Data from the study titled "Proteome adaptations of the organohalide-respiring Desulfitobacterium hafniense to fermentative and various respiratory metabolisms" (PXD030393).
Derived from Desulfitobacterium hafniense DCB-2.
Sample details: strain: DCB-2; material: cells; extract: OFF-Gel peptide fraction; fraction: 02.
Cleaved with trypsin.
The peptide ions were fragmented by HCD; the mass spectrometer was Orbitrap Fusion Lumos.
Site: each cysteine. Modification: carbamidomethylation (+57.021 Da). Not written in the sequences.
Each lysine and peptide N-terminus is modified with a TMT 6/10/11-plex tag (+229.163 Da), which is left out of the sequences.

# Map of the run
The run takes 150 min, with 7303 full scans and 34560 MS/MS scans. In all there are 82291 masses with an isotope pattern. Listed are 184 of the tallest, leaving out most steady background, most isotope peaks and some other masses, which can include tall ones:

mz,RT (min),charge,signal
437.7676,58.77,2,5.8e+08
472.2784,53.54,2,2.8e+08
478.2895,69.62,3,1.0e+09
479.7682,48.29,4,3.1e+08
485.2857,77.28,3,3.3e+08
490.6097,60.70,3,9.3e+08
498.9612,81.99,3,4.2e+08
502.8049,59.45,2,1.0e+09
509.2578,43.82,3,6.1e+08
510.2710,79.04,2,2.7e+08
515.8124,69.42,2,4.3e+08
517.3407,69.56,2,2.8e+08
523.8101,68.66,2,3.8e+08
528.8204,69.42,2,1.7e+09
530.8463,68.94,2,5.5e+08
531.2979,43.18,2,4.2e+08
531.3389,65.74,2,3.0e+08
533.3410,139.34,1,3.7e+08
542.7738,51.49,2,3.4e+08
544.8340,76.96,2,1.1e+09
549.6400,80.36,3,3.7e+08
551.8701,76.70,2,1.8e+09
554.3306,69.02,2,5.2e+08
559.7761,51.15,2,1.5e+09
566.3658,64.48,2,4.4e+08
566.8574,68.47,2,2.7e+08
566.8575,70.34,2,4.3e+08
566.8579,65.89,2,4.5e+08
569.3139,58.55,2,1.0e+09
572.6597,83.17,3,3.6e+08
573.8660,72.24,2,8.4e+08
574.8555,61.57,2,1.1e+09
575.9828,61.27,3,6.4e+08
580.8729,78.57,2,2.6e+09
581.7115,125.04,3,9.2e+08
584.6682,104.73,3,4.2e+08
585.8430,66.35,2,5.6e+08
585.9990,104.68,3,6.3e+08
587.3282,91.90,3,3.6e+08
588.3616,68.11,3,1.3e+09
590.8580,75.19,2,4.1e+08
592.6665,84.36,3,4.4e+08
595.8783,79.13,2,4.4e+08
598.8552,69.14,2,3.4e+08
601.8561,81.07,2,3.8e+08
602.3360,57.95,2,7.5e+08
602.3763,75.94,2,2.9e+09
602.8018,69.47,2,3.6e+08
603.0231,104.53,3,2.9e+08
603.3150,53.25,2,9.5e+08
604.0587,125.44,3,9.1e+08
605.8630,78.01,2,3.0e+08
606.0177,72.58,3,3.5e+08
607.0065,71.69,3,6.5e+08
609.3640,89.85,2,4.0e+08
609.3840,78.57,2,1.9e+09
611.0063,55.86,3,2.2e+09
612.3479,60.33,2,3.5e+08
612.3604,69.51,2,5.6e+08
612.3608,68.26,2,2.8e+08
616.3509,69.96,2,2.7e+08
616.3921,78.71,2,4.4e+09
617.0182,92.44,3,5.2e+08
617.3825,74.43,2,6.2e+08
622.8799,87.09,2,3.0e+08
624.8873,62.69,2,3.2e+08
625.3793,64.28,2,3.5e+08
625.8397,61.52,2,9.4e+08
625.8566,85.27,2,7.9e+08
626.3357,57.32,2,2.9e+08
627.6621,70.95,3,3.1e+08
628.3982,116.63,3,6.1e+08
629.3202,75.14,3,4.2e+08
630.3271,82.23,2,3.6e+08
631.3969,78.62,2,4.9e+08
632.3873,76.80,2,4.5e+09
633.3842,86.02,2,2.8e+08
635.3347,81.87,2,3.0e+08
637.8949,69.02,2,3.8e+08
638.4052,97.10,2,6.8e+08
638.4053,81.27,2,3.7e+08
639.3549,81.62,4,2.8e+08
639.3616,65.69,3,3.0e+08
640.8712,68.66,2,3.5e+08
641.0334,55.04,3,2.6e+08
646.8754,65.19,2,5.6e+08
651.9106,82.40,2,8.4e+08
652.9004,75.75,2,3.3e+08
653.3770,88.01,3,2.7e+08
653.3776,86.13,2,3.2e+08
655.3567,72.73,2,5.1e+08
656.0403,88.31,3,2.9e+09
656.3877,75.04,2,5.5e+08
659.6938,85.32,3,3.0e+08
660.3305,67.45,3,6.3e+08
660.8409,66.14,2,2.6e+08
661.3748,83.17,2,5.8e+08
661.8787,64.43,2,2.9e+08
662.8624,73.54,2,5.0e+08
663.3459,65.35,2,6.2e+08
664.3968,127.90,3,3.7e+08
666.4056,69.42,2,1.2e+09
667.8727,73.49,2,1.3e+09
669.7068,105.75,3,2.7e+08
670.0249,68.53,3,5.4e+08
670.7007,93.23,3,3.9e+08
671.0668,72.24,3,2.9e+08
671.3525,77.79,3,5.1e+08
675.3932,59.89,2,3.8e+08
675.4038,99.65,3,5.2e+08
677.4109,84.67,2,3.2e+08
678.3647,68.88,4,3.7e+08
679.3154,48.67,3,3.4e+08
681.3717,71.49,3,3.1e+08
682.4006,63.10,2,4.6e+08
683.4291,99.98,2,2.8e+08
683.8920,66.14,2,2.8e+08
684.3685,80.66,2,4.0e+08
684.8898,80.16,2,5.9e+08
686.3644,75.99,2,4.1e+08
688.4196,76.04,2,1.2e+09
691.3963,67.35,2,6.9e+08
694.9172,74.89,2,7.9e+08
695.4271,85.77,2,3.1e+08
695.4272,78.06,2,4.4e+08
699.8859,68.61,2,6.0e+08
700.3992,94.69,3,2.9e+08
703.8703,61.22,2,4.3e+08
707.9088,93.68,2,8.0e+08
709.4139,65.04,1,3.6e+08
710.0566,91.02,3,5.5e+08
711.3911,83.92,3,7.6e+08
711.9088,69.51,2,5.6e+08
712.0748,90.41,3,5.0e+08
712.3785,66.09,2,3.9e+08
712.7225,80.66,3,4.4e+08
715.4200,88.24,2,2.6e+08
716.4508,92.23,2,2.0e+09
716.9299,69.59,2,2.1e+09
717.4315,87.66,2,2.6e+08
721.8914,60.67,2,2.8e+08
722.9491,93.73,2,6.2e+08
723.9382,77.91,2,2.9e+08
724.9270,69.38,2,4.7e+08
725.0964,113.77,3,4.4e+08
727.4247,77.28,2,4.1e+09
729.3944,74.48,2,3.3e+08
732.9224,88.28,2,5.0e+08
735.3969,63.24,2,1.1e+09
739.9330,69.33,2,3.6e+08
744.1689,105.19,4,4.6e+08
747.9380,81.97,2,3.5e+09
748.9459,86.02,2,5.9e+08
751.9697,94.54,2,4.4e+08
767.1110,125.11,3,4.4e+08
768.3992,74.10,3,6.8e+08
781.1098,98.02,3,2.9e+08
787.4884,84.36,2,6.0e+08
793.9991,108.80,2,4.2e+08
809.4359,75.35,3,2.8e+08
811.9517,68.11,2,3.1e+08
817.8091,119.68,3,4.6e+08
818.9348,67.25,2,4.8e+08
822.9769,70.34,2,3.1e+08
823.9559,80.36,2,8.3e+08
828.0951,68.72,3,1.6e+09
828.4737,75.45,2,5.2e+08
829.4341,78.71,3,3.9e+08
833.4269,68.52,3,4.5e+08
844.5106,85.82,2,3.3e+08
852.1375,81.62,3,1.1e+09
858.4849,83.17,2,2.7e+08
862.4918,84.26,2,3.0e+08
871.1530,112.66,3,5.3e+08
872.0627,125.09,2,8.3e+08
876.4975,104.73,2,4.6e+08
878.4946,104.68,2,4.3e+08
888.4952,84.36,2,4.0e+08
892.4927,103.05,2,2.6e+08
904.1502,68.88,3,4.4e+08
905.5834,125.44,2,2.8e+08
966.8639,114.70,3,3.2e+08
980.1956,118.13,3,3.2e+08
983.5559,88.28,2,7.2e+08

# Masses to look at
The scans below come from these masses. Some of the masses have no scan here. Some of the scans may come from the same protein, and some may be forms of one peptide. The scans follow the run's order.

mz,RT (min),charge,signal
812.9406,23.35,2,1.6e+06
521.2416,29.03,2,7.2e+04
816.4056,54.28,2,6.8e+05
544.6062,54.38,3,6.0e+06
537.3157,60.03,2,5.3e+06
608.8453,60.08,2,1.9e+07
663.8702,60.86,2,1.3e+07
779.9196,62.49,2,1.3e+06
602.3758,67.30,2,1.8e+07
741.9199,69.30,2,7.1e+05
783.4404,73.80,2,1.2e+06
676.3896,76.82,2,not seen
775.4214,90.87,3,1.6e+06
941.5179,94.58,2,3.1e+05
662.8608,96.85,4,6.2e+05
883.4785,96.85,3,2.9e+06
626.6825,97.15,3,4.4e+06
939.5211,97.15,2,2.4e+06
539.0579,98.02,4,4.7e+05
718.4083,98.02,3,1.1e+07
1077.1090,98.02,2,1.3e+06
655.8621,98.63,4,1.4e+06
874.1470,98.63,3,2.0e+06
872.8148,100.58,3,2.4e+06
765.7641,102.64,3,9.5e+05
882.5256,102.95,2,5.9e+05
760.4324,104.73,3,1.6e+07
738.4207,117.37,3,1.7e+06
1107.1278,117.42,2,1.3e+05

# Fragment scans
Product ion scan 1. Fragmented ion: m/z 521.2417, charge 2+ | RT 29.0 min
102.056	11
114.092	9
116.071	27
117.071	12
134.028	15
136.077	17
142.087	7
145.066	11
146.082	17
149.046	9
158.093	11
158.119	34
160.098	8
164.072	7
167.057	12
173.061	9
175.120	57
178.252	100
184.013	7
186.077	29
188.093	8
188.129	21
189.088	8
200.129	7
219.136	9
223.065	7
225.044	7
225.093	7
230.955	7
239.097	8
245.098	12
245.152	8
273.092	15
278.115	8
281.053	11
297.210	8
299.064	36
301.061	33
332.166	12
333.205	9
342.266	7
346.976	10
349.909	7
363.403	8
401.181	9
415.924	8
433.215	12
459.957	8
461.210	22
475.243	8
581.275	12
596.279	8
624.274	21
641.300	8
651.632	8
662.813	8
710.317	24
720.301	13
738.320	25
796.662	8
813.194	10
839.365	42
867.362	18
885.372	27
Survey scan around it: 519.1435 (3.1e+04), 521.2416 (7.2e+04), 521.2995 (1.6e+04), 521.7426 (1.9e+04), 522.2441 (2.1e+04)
Assigned peaks: no ion series assigned
Ranking: none found

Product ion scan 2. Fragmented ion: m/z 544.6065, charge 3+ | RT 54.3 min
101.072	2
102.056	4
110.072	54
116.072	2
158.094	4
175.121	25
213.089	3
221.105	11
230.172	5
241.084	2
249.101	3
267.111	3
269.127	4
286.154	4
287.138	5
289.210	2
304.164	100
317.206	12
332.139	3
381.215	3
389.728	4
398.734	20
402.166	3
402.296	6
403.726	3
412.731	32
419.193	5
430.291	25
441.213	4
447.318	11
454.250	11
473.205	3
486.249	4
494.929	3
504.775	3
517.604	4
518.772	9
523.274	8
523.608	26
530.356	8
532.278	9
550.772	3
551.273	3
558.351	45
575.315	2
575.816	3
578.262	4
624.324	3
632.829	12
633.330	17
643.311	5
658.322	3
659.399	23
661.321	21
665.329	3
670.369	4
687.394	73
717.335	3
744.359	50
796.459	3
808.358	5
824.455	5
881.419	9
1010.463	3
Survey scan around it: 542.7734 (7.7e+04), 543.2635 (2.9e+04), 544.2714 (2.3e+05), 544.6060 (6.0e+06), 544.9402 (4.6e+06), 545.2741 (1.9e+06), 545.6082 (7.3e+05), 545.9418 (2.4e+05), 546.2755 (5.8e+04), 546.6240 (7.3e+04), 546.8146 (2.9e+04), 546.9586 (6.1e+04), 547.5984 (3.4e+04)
Assigned peaks: 175.12 y1 +R, 304.16 y2 +E, 419.19 y3 +D, 532.28 y4 +L, 661.32 y5 +E, 808.36 y6 +M(ox), 317.21 b1 +S, 430.29 b2 +L, 558.35 b3 +Q, 687.39 b4 +E, 824.46 b5 +H, 412.73 b5^2+, 486.25 b6^2+ +M(ox), 550.77 b7^2+ +E, 158.09 y1-NH3, 286.15 y2-H2O, 287.14 y2-NH3, 402.17 y3-NH3, 643.31 y5-H2O, 744.36 y6-CH4SO, 881.42 y7-CH4SO, 1010.46 y8-CH4SO, 670.37 b4-NH3, 403.73 b5-H2O^2+, 289.21 a1, 402.30 a2, 530.36 a3, 659.40 a4, 796.46 a5, 523.27 precursor-CH4SO^3+, 249.10 EH-H2O internal, 267.11 EH internal, 101.07 Q immonium, 102.06 E immonium, 110.07 H immonium, 230.17 intact tag, 551.27 b7^2+ isotope
Ranking:
  SLQEHM(ox)ELDER	near certain, 99%
From: a variant or close relative of Shikimate dehydrogenase (NADP(+)) (aroE, Q24UV9)

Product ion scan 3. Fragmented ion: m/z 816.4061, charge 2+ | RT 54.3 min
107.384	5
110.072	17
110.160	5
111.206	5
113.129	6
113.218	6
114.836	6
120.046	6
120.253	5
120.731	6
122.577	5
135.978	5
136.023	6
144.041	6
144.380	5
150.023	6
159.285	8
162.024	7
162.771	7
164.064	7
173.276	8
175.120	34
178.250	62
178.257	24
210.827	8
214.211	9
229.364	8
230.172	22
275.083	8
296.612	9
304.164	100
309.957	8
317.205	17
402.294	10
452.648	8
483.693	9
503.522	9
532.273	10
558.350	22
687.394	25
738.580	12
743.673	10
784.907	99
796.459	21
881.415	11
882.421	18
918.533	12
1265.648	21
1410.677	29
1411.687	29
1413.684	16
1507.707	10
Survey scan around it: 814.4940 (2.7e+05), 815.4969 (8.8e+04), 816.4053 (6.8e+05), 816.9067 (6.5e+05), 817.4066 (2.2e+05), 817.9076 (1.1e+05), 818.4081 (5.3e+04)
Same neutral mass as scan 2, in a different charge state and at about the same time. Shared peaks include scan 2's b1, b3, b4, y1, y2 and y4.
Assigned peaks: 175.12 y1 +R, 304.16 y2 +E, 532.27 y4 +LD, 317.21 b1 +S, 558.35 b3 +LQ, 687.39 b4 +E, 881.42 y7-CH4SO, 402.29 a2, 110.07 H immonium, 230.17 intact tag
Ranking:
  SLQEHM(ox)ELDER	near certain, 99%
From: a variant or close relative of Shikimate dehydrogenase (NADP(+)) (aroE, Q24UV9)

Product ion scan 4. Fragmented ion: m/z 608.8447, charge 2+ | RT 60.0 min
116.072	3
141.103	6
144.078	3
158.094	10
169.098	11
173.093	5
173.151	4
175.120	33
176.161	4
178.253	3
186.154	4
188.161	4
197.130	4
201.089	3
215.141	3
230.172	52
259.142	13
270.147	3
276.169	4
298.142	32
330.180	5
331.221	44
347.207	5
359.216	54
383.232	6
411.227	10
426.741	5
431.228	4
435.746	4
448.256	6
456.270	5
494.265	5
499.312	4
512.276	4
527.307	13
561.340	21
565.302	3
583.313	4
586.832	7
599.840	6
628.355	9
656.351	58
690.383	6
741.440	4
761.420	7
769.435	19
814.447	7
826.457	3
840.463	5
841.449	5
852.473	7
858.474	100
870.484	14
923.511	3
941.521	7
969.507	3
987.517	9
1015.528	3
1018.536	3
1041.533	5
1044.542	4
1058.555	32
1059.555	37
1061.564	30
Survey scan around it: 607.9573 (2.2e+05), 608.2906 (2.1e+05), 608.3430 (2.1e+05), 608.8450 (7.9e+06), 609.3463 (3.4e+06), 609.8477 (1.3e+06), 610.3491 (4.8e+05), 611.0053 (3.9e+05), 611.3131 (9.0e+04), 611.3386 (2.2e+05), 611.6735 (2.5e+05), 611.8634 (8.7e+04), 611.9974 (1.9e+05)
Assigned peaks: 175.12 y1 +R, 276.17 y2 +T, 347.21 y3 +A, 448.26 y4 +T, 561.34 y5 +I, 690.38 y6 +E, 761.42 y7 +A, 858.47 y8 +P, 359.22 b1 +E, 456.27 b2 +P, 527.31 b3 +A, 656.35 b4 +E, 769.44 b5 +I, 870.48 b6 +T, 941.52 b7 +A, 158.09 y1-NH3, 259.14 y2-NH3, 330.18 y3-NH3, 431.23 y4-NH3, 840.46 y8-H2O, 841.45 y8-NH3, 852.47 b6-H2O, 923.51 b7-H2O, 331.22 a1, 499.31 a3, 628.36 a4, 741.44 a5, 599.84 precursor-H2O^2+, 141.10 PA-CO internal, 169.10 PA internal, 173.09 TA internal, 197.13 IT-H2O internal, 201.09 AE internal, 215.14 IT internal, 298.14 PAE internal, 411.23 PAEI internal, 512.28 PAEIT internal, 583.31 PAEITA internal, 230.17 intact tag
Ranking:
  EPAEITATR	near certain, 99%
From: DUF3786 domain-containing protein (Dhaf_1269, B8G1B1)

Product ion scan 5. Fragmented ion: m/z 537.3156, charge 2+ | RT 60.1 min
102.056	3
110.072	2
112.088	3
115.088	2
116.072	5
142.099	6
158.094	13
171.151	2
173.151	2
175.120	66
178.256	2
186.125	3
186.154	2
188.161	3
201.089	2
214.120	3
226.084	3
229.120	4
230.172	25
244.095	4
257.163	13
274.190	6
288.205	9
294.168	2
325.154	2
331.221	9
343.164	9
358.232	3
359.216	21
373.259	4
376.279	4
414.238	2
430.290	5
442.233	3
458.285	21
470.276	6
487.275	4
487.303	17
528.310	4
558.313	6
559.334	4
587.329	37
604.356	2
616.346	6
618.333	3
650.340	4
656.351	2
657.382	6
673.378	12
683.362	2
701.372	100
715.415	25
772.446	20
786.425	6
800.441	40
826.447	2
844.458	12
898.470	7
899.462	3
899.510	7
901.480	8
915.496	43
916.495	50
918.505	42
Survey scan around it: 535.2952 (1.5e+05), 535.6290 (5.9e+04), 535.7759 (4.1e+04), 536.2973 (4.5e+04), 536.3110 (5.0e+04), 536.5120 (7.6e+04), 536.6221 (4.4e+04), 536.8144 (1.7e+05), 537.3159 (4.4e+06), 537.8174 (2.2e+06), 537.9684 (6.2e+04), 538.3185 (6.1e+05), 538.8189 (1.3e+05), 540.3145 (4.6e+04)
Assigned peaks: 175.12 y1 +R, 274.19 y2 +V, 373.26 y3 +V, 487.30 y4 +N, 616.35 y5 +E, 715.42 y6 +V, 359.22 b1 +E, 458.29 b2 +V, 587.33 b3 +E, 701.37 b4 +N, 800.44 b5 +V, 899.51 b6 +V, 158.09 y1-NH3, 257.16 y2-NH3, 470.28 y4-NH3, 683.36 b4-H2O, 331.22 a1, 430.29 a2, 559.33 a3, 673.38 a4, 772.45 a5, 528.31 precursor-H2O^2+, 186.13 NV-CO internal, 214.12 NV internal, 226.08 EN-H2O internal, 229.12 VE internal, 244.10 EN internal, 325.15 VEN-H2O internal, 343.16 VEN internal, 442.23 VENV internal, 102.06 E immonium, 112.09 R-NH3 immonium, 230.17 intact tag
Ranking:
  EVENVVR	near certain, 99%
From: Cell divisionFtsK/SpoIIIE (Dhaf_3131, B8G093)

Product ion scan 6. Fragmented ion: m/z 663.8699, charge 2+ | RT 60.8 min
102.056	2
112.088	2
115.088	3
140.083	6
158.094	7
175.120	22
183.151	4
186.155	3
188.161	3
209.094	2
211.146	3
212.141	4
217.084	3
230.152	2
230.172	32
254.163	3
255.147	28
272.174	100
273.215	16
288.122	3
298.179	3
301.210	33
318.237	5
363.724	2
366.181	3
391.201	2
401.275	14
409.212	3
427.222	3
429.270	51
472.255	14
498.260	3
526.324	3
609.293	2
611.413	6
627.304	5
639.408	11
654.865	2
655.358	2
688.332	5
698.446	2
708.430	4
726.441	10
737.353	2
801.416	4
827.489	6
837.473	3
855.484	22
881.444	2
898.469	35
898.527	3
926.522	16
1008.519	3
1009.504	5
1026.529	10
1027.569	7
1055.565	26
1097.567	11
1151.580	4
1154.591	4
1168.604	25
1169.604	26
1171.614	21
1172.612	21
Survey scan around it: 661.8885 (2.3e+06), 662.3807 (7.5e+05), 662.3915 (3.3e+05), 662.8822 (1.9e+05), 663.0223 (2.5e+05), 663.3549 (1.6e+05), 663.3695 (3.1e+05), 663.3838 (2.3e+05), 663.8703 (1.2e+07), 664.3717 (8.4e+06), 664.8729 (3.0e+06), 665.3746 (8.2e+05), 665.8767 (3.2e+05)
Assigned peaks: 175.12 y1 +R, 272.17 y2 +P, 472.26 y4 +AE, 688.33 y6 +SE, 801.42 y7 +L, 898.47 y8 +P, 1026.53 y9 +Q, 301.21 b1 +A, 429.27 b2 +Q, 526.32 b3 +P, 639.41 b4 +L, 726.44 b5 +S, 855.48 b6 +E, 926.52 b7 +A, 1055.57 b8 +E, 158.09 y1-NH3, 254.16 y2-H2O, 255.15 y2-NH3, 881.44 y8-NH3, 1008.52 y9-H2O, 1009.50 y9-NH3, 708.43 b5-H2O, 837.47 b6-H2O, 273.22 a1, 401.28 a2, 611.41 a4, 698.45 a5, 827.49 a6, 898.53 a7, 1027.57 a8, 654.87 precursor-H2O^2+, 655.36 precursor-NH3^2+, 183.15 PL-CO internal, 211.15 PL internal, 217.08 SE internal, 288.12 SEA internal, 298.18 PLS internal, 427.22 PLSE internal, 498.26 PLSEA internal, 627.30 PLSEAE internal, 102.06 E immonium, 112.09 R-NH3 immonium, 230.17 intact tag
Ranking:
  AQPLSEAEPR	near certain, 99%
From: DUF3786 domain-containing protein (Dhaf_1269, B8G1B1)

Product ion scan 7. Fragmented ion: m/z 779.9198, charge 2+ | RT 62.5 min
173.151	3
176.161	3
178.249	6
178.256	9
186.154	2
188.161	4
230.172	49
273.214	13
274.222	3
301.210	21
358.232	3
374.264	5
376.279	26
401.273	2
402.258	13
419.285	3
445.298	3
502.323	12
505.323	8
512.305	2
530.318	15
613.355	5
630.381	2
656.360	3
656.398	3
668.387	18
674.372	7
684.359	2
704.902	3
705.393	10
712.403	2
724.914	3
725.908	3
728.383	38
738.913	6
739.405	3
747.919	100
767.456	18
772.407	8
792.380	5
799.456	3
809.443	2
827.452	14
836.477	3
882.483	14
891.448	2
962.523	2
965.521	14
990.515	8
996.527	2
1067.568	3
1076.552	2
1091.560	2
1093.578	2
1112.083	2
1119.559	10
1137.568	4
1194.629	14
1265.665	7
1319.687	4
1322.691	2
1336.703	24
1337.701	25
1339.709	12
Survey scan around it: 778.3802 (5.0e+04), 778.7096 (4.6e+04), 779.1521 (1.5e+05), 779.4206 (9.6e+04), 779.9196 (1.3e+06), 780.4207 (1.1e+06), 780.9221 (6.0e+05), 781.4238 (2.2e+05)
Assigned peaks: 376.28 y1 +K, 505.32 y2 +E, 668.39 y3 +Y, 767.46 y4 +V, 882.48 y5 +D, 301.21 b1 +A, 402.26 b2 +T, 530.32 b3 +Q, 792.38 b5 +M(ox)D, 891.45 b6 +V, 965.52 y6-CH4SO, 1093.58 y7-CH4SO, 1194.63 y8-CH4SO, 512.31 b3-H2O, 613.36 b4-CH4SO, 728.38 b5-CH4SO, 827.45 b6-CH4SO, 990.52 b7-CH4SO, 1119.56 b8-CH4SO, 273.21 a1, 374.26 a2, 502.32 a3, 747.92 precursor-CH4SO^2+, 230.17 intact tag
Ranking:
  ATQM(ox)DVYEK	near certain, 99%
From: Glutamine--fructose-6-phosphate aminotransferase [isomerizing] (glmS, B8FX13)

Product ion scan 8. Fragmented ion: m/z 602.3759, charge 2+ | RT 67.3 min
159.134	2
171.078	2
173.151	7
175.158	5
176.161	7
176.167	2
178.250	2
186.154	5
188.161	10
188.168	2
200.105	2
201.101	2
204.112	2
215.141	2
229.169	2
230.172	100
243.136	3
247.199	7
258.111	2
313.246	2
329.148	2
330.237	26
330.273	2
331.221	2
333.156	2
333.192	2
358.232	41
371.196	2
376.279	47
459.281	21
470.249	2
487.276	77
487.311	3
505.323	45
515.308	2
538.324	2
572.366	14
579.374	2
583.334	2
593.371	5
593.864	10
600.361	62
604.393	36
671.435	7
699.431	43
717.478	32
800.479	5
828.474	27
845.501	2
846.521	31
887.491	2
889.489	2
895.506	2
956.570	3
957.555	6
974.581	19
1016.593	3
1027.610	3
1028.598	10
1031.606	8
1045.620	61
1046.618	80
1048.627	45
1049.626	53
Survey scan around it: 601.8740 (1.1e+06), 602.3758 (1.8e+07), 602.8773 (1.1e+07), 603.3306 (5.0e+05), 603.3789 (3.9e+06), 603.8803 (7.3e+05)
Assigned peaks: 376.28 y1 +K, 505.32 y2 +E, 604.39 y3 +V, 717.48 y4 +L, 846.52 y5 +E, 459.28 y6^2+ +A, 358.23 b2 +GA, 487.28 b3 +E, 600.36 b4 +L, 699.43 b5 +V, 828.47 b6 +E, 487.31 y2-H2O, 330.24 a2, 572.37 a4, 671.44 a5, 800.48 a6, 593.37 precursor-H2O^2+, 593.86 precursor-NH3^2+, 215.14 EL-CO internal, 243.14 EL internal, 230.17 intact tag
Ranking:
  GAELVEK	near certain, 99%
From: Shikimate dehydrogenase (NADP(+)) (aroE, Q24UV9)

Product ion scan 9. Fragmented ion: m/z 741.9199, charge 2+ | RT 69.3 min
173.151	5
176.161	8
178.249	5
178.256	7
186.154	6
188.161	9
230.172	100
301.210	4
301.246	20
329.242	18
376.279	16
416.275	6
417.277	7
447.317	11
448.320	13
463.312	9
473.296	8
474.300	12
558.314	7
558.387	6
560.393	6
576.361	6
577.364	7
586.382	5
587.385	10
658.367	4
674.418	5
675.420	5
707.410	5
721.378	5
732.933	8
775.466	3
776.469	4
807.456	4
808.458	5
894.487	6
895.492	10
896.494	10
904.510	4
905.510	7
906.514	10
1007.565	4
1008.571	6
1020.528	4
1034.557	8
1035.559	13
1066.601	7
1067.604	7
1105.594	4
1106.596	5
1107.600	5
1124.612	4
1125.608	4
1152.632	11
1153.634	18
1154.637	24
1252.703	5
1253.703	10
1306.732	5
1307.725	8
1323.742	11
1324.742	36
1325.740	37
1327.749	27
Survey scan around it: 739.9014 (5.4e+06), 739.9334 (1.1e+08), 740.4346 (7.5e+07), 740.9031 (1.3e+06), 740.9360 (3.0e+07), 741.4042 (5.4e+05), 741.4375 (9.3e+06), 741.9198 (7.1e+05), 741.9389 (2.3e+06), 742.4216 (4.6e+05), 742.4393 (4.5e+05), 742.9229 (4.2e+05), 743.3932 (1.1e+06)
Assigned peaks: 376.28 y1 +K, 463.31 y2 +S, 301.21 b1 +A, 558.31 b3 +QE, 721.38 b4 +Y, 905.51 b6 +IA, 1020.53 b7 +D, 230.17 intact tag
Ranking:
  AQEYIADSK	likely, 75%
From: DUF3786 domain-containing protein (Dhaf_1269, B8G1B1), if the peptide is right

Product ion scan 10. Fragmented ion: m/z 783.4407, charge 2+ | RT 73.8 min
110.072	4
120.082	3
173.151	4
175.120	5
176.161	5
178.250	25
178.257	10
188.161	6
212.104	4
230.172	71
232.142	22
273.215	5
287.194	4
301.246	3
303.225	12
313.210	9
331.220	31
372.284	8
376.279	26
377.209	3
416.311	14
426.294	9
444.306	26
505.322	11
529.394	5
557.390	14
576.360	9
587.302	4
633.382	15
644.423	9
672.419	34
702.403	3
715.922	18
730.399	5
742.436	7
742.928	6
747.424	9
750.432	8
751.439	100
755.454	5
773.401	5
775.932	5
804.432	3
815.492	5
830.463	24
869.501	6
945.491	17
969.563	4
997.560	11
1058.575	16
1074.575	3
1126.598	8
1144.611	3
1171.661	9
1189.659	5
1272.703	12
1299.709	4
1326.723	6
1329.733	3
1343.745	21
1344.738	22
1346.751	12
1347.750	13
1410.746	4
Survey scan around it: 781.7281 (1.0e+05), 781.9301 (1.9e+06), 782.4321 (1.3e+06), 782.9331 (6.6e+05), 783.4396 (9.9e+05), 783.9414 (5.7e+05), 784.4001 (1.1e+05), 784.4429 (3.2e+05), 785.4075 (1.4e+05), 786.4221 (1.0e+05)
Assigned peaks: 376.28 y1 +K, 505.32 y2 +E, 576.36 y3 +A, 633.38 y4 +G, 747.42 y5 +N, 331.22 b1 +T, 444.31 b2 +I, 557.39 b3 +L, 672.42 b4 +D, 730.40 y5-NH3, 830.46 y6-CH4SO, 945.49 y7-CH4SO, 1058.58 y8-CH4SO, 1171.66 y9-CH4SO, 426.29 b2-H2O, 755.45 b5-CH4SO, 869.50 b6-CH4SO, 997.56 b8-CH4SO, 1126.60 b9-CH4SO, 303.23 a1, 416.31 a2, 529.39 a3, 644.42 a4, 751.44 precursor-CH4SO^2+, 230.17 intact tag
Ranking:
  TILDM(ox)NGAEK	near certain, 99%
From: Cell divisionFtsK/SpoIIIE (Dhaf_3131, B8G093)

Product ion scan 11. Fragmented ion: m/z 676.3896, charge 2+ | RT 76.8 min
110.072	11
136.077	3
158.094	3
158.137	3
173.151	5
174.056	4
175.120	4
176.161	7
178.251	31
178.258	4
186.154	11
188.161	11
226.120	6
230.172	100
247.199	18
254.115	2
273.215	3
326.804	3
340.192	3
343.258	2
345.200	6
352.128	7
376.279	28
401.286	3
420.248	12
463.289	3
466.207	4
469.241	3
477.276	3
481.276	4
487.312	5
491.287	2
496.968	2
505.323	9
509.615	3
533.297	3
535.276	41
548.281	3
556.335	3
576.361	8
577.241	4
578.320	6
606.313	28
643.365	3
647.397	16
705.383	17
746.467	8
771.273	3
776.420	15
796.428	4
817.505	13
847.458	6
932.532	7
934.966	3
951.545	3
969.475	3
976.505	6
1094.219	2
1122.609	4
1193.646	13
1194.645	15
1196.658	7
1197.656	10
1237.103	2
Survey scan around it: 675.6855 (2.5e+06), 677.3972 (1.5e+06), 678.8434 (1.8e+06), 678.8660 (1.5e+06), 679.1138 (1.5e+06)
Assigned peaks: 376.28 y1 +K, 505.32 y2 +E, 576.36 y3 +A, 647.40 y4 +A, 746.47 y5 +V, 817.51 y6 +A, 932.53 y7 +D, 420.25 b1 +W(kyn), 535.28 b2 +D, 606.31 b3 +A, 705.38 b4 +V, 776.42 b5 +A, 847.46 b6 +A, 976.51 b7 +E, 487.31 y2-H2O, 578.32 a3, 230.17 intact tag
Ranking:
  W(kyn)DAVAAEK	very likely, 90%
From: Glutamine--fructose-6-phosphate aminotransferase [isomerizing] (glmS, B8FX13)

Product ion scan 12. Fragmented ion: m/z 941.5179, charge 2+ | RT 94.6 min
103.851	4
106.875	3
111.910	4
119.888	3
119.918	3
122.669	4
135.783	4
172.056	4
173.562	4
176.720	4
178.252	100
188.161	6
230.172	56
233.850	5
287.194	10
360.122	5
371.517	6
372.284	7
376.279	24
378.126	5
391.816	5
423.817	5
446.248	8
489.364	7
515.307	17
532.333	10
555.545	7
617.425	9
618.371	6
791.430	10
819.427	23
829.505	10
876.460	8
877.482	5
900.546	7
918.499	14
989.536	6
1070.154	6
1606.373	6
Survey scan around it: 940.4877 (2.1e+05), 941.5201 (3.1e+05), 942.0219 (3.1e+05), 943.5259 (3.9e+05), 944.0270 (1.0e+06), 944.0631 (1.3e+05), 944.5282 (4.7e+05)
Assigned peaks: 376.28 y1 +K, 489.36 y2 +L, 617.43 y4 +GA, 287.19 b1 +G, 515.31 b3 +LD, 819.43 b5 +W(kyn)N, 918.50 b6 +V, 989.54 b7 +A, 829.51 y6-CH4SO, 900.55 y7-CH4SO, 372.28 a2, 791.43 a5, 230.17 intact tag
Ranking:
  GLDW(kyn)NVAM(ox)EGALK	very likely, 90%
From: Glutamine--fructose-6-phosphate aminotransferase [isomerizing] (glmS, B8FX13)

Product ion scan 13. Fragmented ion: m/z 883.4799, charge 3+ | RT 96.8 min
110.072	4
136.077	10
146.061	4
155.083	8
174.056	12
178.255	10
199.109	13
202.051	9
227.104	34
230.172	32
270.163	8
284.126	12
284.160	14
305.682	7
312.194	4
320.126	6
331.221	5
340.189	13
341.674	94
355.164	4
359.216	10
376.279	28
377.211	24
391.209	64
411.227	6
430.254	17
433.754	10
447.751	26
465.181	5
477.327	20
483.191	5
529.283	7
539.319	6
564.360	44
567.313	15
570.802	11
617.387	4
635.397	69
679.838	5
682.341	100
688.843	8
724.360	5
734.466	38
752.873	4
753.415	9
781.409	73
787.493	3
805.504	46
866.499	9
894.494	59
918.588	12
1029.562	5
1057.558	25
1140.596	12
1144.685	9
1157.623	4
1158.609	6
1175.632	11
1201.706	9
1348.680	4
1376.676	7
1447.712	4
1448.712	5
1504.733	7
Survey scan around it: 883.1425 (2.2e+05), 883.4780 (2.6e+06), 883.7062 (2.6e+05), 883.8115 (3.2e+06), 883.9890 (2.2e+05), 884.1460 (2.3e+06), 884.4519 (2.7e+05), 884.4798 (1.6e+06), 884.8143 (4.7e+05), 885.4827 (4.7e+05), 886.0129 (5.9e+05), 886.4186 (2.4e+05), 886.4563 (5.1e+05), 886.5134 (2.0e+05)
Assigned peaks: 376.28 y1 +K, 477.33 y2 +T, 564.36 y3 +S, 635.40 y4 +A, 734.47 y5 +V, 805.50 y6 +A, 918.59 y7 +I, 1144.69 y9 +PE, 1201.71 y10 +G, 359.22 b1 +E, 430.25 b2 +A, 567.31 b3 +H, 284.16 b3^2+, 682.34 b4 +D, 341.67 b4^2+, 781.41 b5 +V, 391.21 b5^2+, 894.49 b6 +I, 447.75 b6^2+, 1057.56 b7 +Y, 529.28 b7^2+, 1158.61 b8 +T, 1376.68 b9 +W(diox), 688.84 b9^2+, 1447.71 b10 +A, 724.36 b10^2+, 1504.73 b11 +G, 752.87 b11^2+, 617.39 y4-H2O, 787.49 y6-H2O, 1140.60 b8-H2O, 570.80 b8-H2O^2+, 679.84 b9-H2O^2+, 331.22 a1, 539.32 a3, 753.42 a5, 866.50 a6, 1029.56 a7, 1348.68 a9, 155.08 GP internal, 199.11 PE-CO internal, 227.10 PE internal, 284.13 GPE internal, 320.13 TW(diox) internal, 340.19 PEI internal, 355.16 AGPE internal, 411.23 PEIA internal, 465.18 YTW(diox)-H2O internal, 483.19 YTW(diox) internal, 110.07 H immonium, 136.08 Y immonium, 230.17 intact tag, 1448.71 b10 isotope
Ranking:
  EAHDVIYTW(diox)AGPEIAVASTK	very likely, 90%
From: Glutamine--fructose-6-phosphate aminotransferase [isomerizing] (glmS, B8FX13)

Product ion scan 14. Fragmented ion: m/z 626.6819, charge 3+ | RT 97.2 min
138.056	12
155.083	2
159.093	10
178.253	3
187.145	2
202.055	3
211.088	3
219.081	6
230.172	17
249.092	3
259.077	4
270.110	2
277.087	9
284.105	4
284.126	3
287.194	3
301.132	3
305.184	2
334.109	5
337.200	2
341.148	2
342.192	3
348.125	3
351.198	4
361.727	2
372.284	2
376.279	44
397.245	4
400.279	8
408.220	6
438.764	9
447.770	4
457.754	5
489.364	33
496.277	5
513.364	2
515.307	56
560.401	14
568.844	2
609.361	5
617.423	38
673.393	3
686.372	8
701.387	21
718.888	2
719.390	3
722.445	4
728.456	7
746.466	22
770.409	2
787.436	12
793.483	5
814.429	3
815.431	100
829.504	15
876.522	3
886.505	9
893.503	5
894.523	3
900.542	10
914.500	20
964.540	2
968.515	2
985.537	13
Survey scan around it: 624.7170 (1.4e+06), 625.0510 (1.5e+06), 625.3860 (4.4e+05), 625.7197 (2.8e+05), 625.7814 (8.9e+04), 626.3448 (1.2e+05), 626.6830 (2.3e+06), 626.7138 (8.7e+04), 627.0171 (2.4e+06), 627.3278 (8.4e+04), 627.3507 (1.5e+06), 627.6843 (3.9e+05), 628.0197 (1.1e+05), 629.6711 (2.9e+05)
Relative to scan 12, the neutral mass is about 4.00 Da lighter. Recurring here: that scan's b1, b3, y1, y2 and y4. Moved by the same mass: that scan's b5 to 815.43, b6 to 914.50, b7 to 985.54.
Assigned peaks: 376.28 y1 +K, 489.36 y2 +L, 560.40 y3 +A, 617.42 y4 +G, 746.47 y5 +E, 893.50 y6 +M(ox), 964.54 y7 +A, 287.19 b1 +G, 400.28 b2 +L, 515.31 b3 +D, 701.39 b4 +W, 815.43 b5 +N, 914.50 b6 +V, 985.54 b7 +A, 728.46 y5-H2O, 829.50 y6-CH4SO, 900.54 y7-CH4SO, 968.52 b7-NH3, 372.28 a2, 673.39 a4, 787.44 a5, 886.51 a6, 219.08 AM(ox) internal, 249.09 M(ox)E-CO internal, 259.08 M(ox)E-H2O internal, 277.09 M(ox)E internal, 301.13 WN internal, 334.11 M(ox)EG internal, 348.13 AM(ox)E internal, 159.09 W immonium, 230.17 intact tag
Ranking:
  GLDWNVAM(ox)EGALK	near certain, 99%
From: Glutamine--fructose-6-phosphate aminotransferase [isomerizing] (glmS, B8FX13)

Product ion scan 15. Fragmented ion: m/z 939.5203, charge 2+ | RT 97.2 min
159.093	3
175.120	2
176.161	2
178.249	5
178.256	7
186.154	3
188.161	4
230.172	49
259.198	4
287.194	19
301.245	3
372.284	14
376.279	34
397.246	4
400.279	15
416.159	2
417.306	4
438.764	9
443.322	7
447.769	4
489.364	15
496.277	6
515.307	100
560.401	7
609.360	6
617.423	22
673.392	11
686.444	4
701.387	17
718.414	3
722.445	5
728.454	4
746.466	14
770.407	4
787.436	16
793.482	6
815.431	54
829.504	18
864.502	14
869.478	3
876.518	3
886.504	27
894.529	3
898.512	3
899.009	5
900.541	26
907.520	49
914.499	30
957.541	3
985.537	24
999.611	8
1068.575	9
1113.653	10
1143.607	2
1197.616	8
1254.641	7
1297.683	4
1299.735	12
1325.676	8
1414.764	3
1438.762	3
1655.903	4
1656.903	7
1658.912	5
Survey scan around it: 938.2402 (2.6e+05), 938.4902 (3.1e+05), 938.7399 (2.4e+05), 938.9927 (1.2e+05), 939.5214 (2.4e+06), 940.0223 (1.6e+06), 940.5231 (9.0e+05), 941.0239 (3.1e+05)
Same neutral mass as scan 14, in a different charge state and at about the same time. Recurring here: that scan's b5, b6, b7, y1, y2, y3, y4 and y5.
Assigned peaks: 376.28 y1 +K, 489.36 y2 +L, 560.40 y3 +A, 617.42 y4 +G, 746.47 y5 +E, 287.19 b1 +G, 400.28 b2 +L, 515.31 b3 +D, 701.39 b4 +W, 815.43 b5 +N, 914.50 b6 +V, 985.54 b7 +A, 728.45 y5-H2O, 829.50 y6-CH4SO, 900.54 y7-CH4SO, 999.61 y8-CH4SO, 1113.65 y9-CH4SO, 1299.74 y10-CH4SO, 1414.76 y11-CH4SO, 1068.58 b8-CH4SO, 1197.62 b9-CH4SO, 1254.64 b10-CH4SO, 1325.68 b11-CH4SO, 1438.76 b12-CH4SO, 259.20 a1, 372.28 a2, 673.39 a4, 787.44 a5, 886.50 a6, 957.54 a7, 907.52 precursor-CH4SO^2+, 416.16 DWN internal, 159.09 W immonium, 230.17 intact tag
Ranking:
  GLDWNVAM(ox)EGALK	near certain, 99%
From: Glutamine--fructose-6-phosphate aminotransferase [isomerizing] (glmS, B8FX13)

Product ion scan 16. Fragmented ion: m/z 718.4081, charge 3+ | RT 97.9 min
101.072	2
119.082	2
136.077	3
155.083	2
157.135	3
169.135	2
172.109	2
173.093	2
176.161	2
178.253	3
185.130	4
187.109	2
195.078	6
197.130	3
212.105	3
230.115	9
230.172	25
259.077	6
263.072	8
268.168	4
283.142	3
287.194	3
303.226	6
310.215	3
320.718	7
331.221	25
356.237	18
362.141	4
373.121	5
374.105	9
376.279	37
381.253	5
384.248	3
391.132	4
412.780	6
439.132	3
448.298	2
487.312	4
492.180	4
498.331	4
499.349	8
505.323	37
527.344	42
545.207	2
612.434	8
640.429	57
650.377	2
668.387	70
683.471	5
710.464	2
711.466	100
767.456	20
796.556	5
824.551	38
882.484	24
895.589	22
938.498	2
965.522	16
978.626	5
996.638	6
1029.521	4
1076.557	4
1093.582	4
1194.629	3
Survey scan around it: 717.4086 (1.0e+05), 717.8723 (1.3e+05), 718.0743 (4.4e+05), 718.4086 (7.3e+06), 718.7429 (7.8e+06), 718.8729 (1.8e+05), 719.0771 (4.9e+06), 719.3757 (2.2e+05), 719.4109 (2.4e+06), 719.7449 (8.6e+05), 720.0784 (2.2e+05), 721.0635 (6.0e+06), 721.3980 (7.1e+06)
Relative to scan 7, the neutral mass is about 594.38 Da heavier. The peaks in common include that scan's y1, y2, y3, y4 and y5. Shifted by that mass: scan 7's b1 to 895.59 (b7 here), b2 to 996.64 (b8 here).
Assigned peaks: 376.28 y1 +K, 505.32 y2 +E, 668.39 y3 +Y, 767.46 y4 +V, 882.48 y5 +D, 1029.52 y6 +M(ox), 331.22 b1 +T, 527.34 b3 +PV, 640.43 b4 +I, 711.47 b5 +A, 824.55 b6 +L, 895.59 b7 +A, 996.64 b8 +T, 487.31 y2-H2O, 650.38 y3-H2O, 965.52 y6-CH4SO, 1093.58 y7-CH4SO, 1194.63 y8-CH4SO, 978.63 b8-H2O, 303.23 a1, 499.35 a3, 612.43 a4, 683.47 a5, 796.56 a6, 155.08 AT-H2O internal, 157.14 IA-CO internal, 169.14 PV-CO internal, 173.09 AT internal, 185.13 IA internal, 197.13 PV internal, 212.11 TQ-H2O internal, 230.12 TQ internal, 263.07 M(ox)D internal, 310.22 PVI internal, 362.14 M(ox)DV internal, 381.25 PVIA internal, 391.13 QM(ox)D internal, 492.18 TQM(ox)D internal, 101.07 Q immonium, 136.08 Y immonium, 230.17 intact tag
Ranking:
  TPVIALATQM(ox)DVYEK	near certain, 99%
From: Glutamine--fructose-6-phosphate aminotransferase [isomerizing] (glmS, B8FX13)

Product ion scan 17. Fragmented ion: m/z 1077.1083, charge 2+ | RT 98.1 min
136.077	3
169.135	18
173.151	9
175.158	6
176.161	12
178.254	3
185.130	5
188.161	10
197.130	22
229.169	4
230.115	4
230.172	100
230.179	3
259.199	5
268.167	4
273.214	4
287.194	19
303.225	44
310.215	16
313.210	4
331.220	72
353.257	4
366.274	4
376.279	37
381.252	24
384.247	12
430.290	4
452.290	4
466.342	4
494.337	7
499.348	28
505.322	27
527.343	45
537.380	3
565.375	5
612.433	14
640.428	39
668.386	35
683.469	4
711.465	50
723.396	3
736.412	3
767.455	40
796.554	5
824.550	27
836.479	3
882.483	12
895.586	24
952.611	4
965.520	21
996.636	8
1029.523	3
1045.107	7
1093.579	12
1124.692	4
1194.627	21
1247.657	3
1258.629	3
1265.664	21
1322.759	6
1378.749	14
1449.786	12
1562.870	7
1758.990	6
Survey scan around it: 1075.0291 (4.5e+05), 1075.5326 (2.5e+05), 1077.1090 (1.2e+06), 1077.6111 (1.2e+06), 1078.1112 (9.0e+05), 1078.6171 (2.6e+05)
Same neutral mass as scan 16, at another charge and at about the same time. The peaks in common include scan 16's b7, b8, y1, y2, y3, y4, y5 and y6.
Assigned peaks: 376.28 y1 +K, 505.32 y2 +E, 668.39 y3 +Y, 767.46 y4 +V, 882.48 y5 +D, 1029.52 y6 +M(ox), 1258.63 y8 +TQ, 331.22 b1 +T, 527.34 b3 +PV, 640.43 b4 +I, 711.47 b5 +A, 824.55 b6 +L, 895.59 b7 +A, 996.64 b8 +T, 1124.69 b9 +Q, 965.52 y6-CH4SO, 1093.58 y7-CH4SO, 1194.63 y8-CH4SO, 1265.66 y9-CH4SO, 1378.75 y10-CH4SO, 1449.79 y11-CH4SO, 1562.87 y12-CH4SO, 1758.99 y14-CH4SO, 1322.76 b11-CH4SO, 303.23 a1, 499.35 a3, 612.43 a4, 683.47 a5, 796.55 a6, 1045.11 precursor-CH4SO^2+, 169.14 PV-CO internal, 185.13 IA internal, 197.13 PV internal, 230.12 TQ internal, 310.22 PVI internal, 381.25 PVIA internal, 494.34 PVIAL internal, 565.38 PVIALA internal, 136.08 Y immonium, 230.17 intact tag
Ranking:
  TPVIALATQM(ox)DVYEK	near certain, 99%
From: Glutamine--fructose-6-phosphate aminotransferase [isomerizing] (glmS, B8FX13)

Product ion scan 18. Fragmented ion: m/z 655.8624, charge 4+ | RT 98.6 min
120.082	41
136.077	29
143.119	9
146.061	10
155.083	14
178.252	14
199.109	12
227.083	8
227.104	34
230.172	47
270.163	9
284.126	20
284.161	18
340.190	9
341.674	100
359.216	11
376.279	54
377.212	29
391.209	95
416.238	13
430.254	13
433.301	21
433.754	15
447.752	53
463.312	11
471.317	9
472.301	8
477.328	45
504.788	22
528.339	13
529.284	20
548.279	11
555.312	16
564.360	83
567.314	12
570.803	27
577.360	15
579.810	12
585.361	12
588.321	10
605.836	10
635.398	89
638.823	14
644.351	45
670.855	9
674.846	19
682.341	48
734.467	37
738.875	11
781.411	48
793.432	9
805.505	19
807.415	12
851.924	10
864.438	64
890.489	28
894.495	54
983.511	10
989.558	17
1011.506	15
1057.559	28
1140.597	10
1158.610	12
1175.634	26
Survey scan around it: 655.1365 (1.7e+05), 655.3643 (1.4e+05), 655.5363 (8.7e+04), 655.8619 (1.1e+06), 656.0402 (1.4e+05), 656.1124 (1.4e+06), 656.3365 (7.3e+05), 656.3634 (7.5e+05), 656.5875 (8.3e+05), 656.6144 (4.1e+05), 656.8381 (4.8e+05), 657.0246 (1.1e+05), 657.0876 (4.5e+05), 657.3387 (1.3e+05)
Against scan 13, the neutral mass is about 28.00 Da lighter. Shared peaks include that scan's b7^2+, b8, y1, y2, y3, y4, y5 and y6. Shifted by that mass, divided by the ion's charge: that scan's b9^2+ to 674.85, b11^2+ to 738.88.
Assigned peaks: 376.28 y1 +K, 477.33 y2 +T, 564.36 y3 +S, 635.40 y4 +A, 734.47 y5 +V, 805.51 y6 +A, 359.22 b1 +E, 430.25 b2 +A, 567.31 b3 +H, 284.16 b3^2+, 682.34 b4 +D, 341.67 b4^2+, 781.41 b5 +V, 391.21 b5^2+, 894.50 b6 +I, 447.75 b6^2+, 1057.56 b7 +Y, 529.28 b7^2+, 1158.61 b8 +T, 579.81 b8^2+, 674.85 b9^2+ +W(kyn), 738.88 b11^2+ +AG, 851.92 b13^2+ +PE, 1140.60 b8-H2O, 570.80 b8-H2O^2+, 155.08 GP internal, 199.11 PE-CO internal, 227.10 PE internal, 284.13 GPE internal, 340.19 PEI internal, 136.08 Y immonium, 230.17 intact tag
Ranking:
  EAHDVIYTW(kyn)AGPEIAVASTK	very likely, 90%
From: Glutamine--fructose-6-phosphate aminotransferase [isomerizing] (glmS, B8FX13)

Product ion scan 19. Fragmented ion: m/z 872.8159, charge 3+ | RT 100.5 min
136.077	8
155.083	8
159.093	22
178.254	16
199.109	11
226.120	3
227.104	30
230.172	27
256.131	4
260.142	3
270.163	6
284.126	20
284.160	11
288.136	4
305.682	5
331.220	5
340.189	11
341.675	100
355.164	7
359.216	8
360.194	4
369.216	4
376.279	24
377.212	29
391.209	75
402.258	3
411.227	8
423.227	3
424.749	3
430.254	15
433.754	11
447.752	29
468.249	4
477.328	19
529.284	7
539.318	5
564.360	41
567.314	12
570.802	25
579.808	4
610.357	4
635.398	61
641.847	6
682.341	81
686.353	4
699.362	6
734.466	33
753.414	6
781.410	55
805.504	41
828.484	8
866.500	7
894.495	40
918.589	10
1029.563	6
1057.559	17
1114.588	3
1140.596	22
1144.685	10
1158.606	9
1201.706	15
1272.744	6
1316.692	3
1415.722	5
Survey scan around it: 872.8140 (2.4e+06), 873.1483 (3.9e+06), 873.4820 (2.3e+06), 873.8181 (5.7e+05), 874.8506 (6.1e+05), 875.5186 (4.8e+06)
Relative to scan 18, the neutral mass is about 3.99 Da lighter. Recurring here: scan 18's b8, b8^2+, y1, y2, y3, y4, y5 and y6.
Assigned peaks: 376.28 y1 +K, 477.33 y2 +T, 564.36 y3 +S, 635.40 y4 +A, 734.47 y5 +V, 805.50 y6 +A, 918.59 y7 +I, 1144.69 y9 +PE, 1201.71 y10 +G, 1272.74 y11 +A, 359.22 b1 +E, 430.25 b2 +A, 567.31 b3 +H, 284.16 b3^2+, 682.34 b4 +D, 341.68 b4^2+, 781.41 b5 +V, 391.21 b5^2+, 894.50 b6 +I, 447.75 b6^2+, 1057.56 b7 +Y, 529.28 b7^2+, 1158.61 b8 +T, 579.81 b8^2+, 1415.72 b10 +WA, 1140.60 b8-H2O, 570.80 b8-H2O^2+, 699.36 b10-H2O^2+, 331.22 a1, 402.26 a2, 539.32 a3, 753.41 a5, 866.50 a6, 1029.56 a7, 155.08 GP internal, 199.11 PE-CO internal, 226.12 AGP internal, 227.10 PE internal, 260.14 TW-CO internal, 284.13 GPE internal, 288.14 TW internal, 340.19 PEI internal, 355.16 AGPE internal, 411.23 PEIA internal, 136.08 Y immonium, 159.09 W immonium, 230.17 intact tag
Ranking:
  EAHDVIYTWAGPEIAVASTK	near certain, 99%
From: Glutamine--fructose-6-phosphate aminotransferase [isomerizing] (glmS, B8FX13)

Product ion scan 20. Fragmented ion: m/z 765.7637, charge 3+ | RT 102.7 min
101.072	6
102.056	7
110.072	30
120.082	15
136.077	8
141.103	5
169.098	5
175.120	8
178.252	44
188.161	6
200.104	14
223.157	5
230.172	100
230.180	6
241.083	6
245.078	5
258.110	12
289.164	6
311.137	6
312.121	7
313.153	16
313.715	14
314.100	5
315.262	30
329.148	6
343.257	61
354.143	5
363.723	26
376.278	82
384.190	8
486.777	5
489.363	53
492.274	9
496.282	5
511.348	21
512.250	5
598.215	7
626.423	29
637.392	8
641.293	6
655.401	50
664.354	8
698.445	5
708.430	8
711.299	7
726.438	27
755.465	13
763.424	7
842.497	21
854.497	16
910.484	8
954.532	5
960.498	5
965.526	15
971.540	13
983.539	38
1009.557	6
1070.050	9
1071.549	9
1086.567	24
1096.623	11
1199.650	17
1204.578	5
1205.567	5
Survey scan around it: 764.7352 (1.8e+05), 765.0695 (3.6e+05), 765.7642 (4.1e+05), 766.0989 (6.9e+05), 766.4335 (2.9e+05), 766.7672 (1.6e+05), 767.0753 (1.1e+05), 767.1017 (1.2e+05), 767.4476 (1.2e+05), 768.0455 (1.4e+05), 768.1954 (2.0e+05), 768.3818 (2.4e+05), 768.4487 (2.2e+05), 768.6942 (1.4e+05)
Assigned peaks: 376.28 y1 +K, 489.36 y2 +I, 626.42 y3 +H, 313.72 y3^2+, 755.47 y4 +E, 842.50 y5 +S, 971.54 y6 +E, 1086.57 y7 +D, 1199.65 y8 +L, 343.26 b1 +L, 655.40 b4 +P(ox)AQ, 726.44 b5 +A, 854.50 b6 +Q, 983.54 b7 +E, 1096.62 b8 +I, 960.50 b15^2+, 637.39 b4-H2O, 708.43 b5-H2O, 965.53 b7-H2O, 315.26 a1, 698.45 a5, 200.10 AQ internal, 245.08 DE internal, 258.11 QE internal, 311.14 AQE-H2O internal, 313.15 P(ox)AQ internal, 329.15 AQE internal, 354.14 SEH internal, 384.19 P(ox)AQA internal, 512.25 P(ox)AQAQ internal, 641.29 P(ox)AQAQE internal, 101.07 Q immonium, 102.06 E immonium, 110.07 H immonium, 230.17 intact tag
Ranking:
  LP(ox)AQAQEILDESEHIK	long shot, 35%
From: Glutamine--fructose-6-phosphate aminotransferase [isomerizing] (glmS, B8FX13), if the peptide is right

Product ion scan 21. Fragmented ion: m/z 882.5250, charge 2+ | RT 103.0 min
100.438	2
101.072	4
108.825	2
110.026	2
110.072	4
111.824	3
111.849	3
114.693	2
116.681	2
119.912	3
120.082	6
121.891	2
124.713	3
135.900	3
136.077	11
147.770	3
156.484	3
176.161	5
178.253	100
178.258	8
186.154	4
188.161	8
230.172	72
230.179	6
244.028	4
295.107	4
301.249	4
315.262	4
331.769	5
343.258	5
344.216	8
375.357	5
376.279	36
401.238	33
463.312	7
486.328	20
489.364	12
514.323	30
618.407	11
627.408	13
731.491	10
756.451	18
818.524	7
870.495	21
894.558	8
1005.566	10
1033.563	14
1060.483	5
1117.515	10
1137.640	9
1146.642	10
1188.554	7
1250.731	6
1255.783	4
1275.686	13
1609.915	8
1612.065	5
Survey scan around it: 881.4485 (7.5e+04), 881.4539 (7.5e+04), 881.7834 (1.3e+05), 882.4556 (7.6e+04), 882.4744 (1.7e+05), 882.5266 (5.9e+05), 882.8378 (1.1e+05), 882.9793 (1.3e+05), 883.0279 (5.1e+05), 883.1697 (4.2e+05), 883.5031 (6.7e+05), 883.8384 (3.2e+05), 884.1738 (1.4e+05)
Assigned peaks: 376.28 y1 +K, 489.36 y2 +L, 618.41 y3 +E, 731.49 y4 +I, 894.56 y5 +Y, 1137.64 y7 +EN, 1250.73 y8 +I, 344.22 b1 +N, 401.24 b2 +G, 514.32 b3 +I, 627.41 b4 +I, 756.45 b5 +E, 870.50 b6 +N, 1033.56 b7 +Y, 1146.64 b8 +I, 1275.69 b9 +E, 486.33 a3, 1005.57 a7, 136.08 Y immonium, 230.17 intact tag
Ranking:
  NGIIENYIELK	near certain, 99%
From: Glutamine--fructose-6-phosphate aminotransferase [isomerizing] (glmS, B8FX13)

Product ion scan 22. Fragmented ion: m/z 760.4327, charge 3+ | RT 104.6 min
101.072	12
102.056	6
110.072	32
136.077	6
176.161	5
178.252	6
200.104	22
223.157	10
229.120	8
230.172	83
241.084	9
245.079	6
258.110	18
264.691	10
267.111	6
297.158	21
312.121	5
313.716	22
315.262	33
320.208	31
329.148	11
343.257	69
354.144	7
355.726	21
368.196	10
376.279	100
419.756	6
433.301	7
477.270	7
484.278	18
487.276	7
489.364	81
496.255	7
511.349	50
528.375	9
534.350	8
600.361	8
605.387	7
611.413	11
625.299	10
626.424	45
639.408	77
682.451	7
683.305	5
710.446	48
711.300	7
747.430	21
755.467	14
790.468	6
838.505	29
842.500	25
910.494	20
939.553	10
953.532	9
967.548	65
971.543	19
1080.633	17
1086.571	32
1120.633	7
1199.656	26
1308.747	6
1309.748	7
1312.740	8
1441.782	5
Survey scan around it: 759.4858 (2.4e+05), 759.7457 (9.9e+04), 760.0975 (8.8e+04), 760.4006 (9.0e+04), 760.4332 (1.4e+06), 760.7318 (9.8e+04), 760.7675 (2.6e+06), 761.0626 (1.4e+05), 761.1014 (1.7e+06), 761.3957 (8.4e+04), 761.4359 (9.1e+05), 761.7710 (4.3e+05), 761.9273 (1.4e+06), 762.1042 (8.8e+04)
Assigned peaks: 376.28 y1 +K, 489.36 y2 +I, 626.42 y3 +H, 313.72 y3^2+, 755.47 y4 +E, 842.50 y5 +S, 971.54 y6 +E, 1086.57 y7 +D, 1199.66 y8 +L, 1312.74 y9 +I, 1441.78 y10 +E, 343.26 b1 +L, 511.35 b3 +PA, 639.41 b4 +Q, 710.45 b5 +A, 838.51 b6 +Q, 967.55 b7 +E, 1080.63 b8 +I, 1308.75 b10 +LD, 953.53 y6-H2O, 477.27 y6-H2O^2+, 315.26 a1, 611.41 a4, 682.45 a5, 939.55 a7, 200.10 AQ internal, 229.12 LD internal, 245.08 DE internal, 258.11 QE internal, 267.11 EH internal, 297.16 PAQ internal, 329.15 AQE internal, 354.14 SEH internal, 368.20 PAQA internal, 484.28 QEIL internal, 496.26 PAQAQ internal, 625.30 PAQAQE internal, 101.07 Q immonium, 102.06 E immonium, 110.07 H immonium, 230.17 intact tag, 1309.75 b10 isotope
Ranking:
  LPAQAQEILDESEHIK	near certain, 99%
From: Glutamine--fructose-6-phosphate aminotransferase [isomerizing] (glmS, B8FX13)

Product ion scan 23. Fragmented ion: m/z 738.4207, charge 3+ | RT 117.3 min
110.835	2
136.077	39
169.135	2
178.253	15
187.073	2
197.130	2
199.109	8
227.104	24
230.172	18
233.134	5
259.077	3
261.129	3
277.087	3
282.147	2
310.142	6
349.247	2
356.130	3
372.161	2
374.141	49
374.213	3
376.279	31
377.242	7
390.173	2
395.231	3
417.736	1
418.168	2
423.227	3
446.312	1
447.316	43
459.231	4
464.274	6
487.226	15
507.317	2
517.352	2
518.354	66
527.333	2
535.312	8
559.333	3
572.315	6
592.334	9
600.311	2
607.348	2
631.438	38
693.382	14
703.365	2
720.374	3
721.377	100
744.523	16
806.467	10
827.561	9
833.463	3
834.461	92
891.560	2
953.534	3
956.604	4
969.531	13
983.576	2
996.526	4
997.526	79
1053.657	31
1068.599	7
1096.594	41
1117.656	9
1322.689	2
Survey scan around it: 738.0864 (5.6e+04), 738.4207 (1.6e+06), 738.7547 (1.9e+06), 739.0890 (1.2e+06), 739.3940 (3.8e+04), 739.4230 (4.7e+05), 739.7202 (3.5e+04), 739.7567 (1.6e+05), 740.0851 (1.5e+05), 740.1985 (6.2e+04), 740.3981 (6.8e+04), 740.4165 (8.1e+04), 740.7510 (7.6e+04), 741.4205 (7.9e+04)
Assigned peaks: 376.28 y1 +K, 447.32 y2 +A, 518.35 y3 +A, 631.44 y4 +L, 744.52 y5 +L, 891.56 y6 +M(ox), 1117.66 y8 +PE, 559.33 y8^2+, 377.24 b1 +F, 464.27 b2 +S, 535.31 b3 +A, 592.33 b4 +G, 721.38 b5 +E, 834.46 b6 +I, 997.53 b7 +Y, 1096.59 b8 +V, 1322.69 b10 +PE, 827.56 y6-CH4SO, 956.60 y7-CH4SO, 1053.66 y8-CH4SO, 527.33 y8-CH4SO^2+, 703.37 b5-H2O, 349.25 a1, 507.32 a3, 693.38 a5, 806.47 a6, 969.53 a7, 1068.60 a8, 169.14 VP-CO internal, 187.07 GE internal, 197.13 VP internal, 199.11 PE-CO internal, 227.10 PE internal, 233.13 M(ox)L-CO internal, 259.08 EM(ox)-H2O internal, 261.13 M(ox)L internal, 277.09 EM(ox) internal, 356.13 PEM(ox)-H2O internal, 372.16 EM(ox)L-H2O internal, 374.14 PEM(ox) internal, 374.21 M(ox)LL internal, 390.17 EM(ox)L internal, 487.23 PEM(ox)L internal, 600.31 PEM(ox)LL internal, 136.08 Y immonium, 230.17 intact tag
Ranking:
  FSAGEIYVPEM(ox)LLAAK	near certain, 99%
From: Cobalamin B12-binding domain protein (Dhaf_1107, B8FZU3)

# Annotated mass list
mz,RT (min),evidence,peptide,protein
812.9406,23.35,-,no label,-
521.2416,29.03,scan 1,no label,-
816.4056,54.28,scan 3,SLQEHM(ox)ELDER,a variant or close relative of aroE
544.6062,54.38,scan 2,SLQEHM(ox)ELDER,a variant or close relative of aroE
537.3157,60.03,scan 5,EVENVVR,Cell divisionFtsK/SpoIIIE (B8G093)
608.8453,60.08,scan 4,EPAEITATR,DUF3786 domain-containing protein (B8G1B1)
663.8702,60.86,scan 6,AQPLSEAEPR,DUF3786 domain-containing protein (B8G1B1)
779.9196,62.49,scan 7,ATQM(ox)DVYEK,glmS
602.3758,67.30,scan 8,GAELVEK,aroE
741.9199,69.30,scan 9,AQEYIADSK (uncertain),"DUF3786 domain-containing protein (B8G1B1), if the peptide is right"
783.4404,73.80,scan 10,TILDM(ox)NGAEK,Cell divisionFtsK/SpoIIIE (B8G093)
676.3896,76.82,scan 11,W(kyn)DAVAAEK,glmS
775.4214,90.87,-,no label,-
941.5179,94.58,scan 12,GLDW(kyn)NVAM(ox)EGALK,glmS
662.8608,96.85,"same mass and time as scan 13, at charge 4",EAHDVIYTW(diox)AGPEIAVASTK,glmS
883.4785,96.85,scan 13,EAHDVIYTW(diox)AGPEIAVASTK,glmS
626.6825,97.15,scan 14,GLDWNVAM(ox)EGALK,glmS
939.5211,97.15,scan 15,GLDWNVAM(ox)EGALK,glmS
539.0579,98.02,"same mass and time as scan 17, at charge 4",TPVIALATQM(ox)DVYEK,glmS
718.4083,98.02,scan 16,TPVIALATQM(ox)DVYEK,glmS
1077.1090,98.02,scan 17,TPVIALATQM(ox)DVYEK,glmS
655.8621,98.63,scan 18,EAHDVIYTW(kyn)AGPEIAVASTK,glmS
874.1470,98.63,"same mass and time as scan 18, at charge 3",EAHDVIYTW(kyn)AGPEIAVASTK,glmS
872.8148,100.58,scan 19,EAHDVIYTWAGPEIAVASTK,glmS
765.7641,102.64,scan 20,LP(ox)AQAQEILDESEHIK (only a guess),"glmS, if the peptide is right"
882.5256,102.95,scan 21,NGIIENYIELK,glmS
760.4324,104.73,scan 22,LPAQAQEILDESEHIK,glmS
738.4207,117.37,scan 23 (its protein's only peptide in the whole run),FSAGEIYVPEM(ox)LLAAK,Cobalamin B12-binding domain protein (B8FZU3) (rests on one peptide)
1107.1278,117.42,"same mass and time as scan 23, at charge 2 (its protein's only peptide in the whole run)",FSAGEIYVPEM(ox)LLAAK,Cobalamin B12-binding domain protein (B8FZU3) (rests on one peptide)

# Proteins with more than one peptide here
- Scans 2, 3 and 8: 2 peptides of Shikimate dehydrogenase (NADP(+)) (aroE, Q24UV9) or of its close relatives.
- Scans 4 and 6: 2 peptides of DUF3786 domain-containing protein (Dhaf_1269, B8G1B1). These scans cover residues 20-28 and 81-90 of its 209 residues. Scan 9 may belong here too.
- Scans 5 and 10: 2 peptides of Cell divisionFtsK/SpoIIIE (Dhaf_3131, B8G093). These scans cover residues 631-640 and 669-675 of its 779 residues.
- Scans 7, 11, 12, 13, 14, 15, 16, 17, 18, 19, 21 and 22: 7 peptides of Glutamine--fructose-6-phosphate aminotransferase [isomerizing] (glmS, B8FX13). These scans cover residues 100-110, 238-245, 382-401, 439-454, 472-484 and 513-527 of its 607 residues. Scan 20 may belong here too.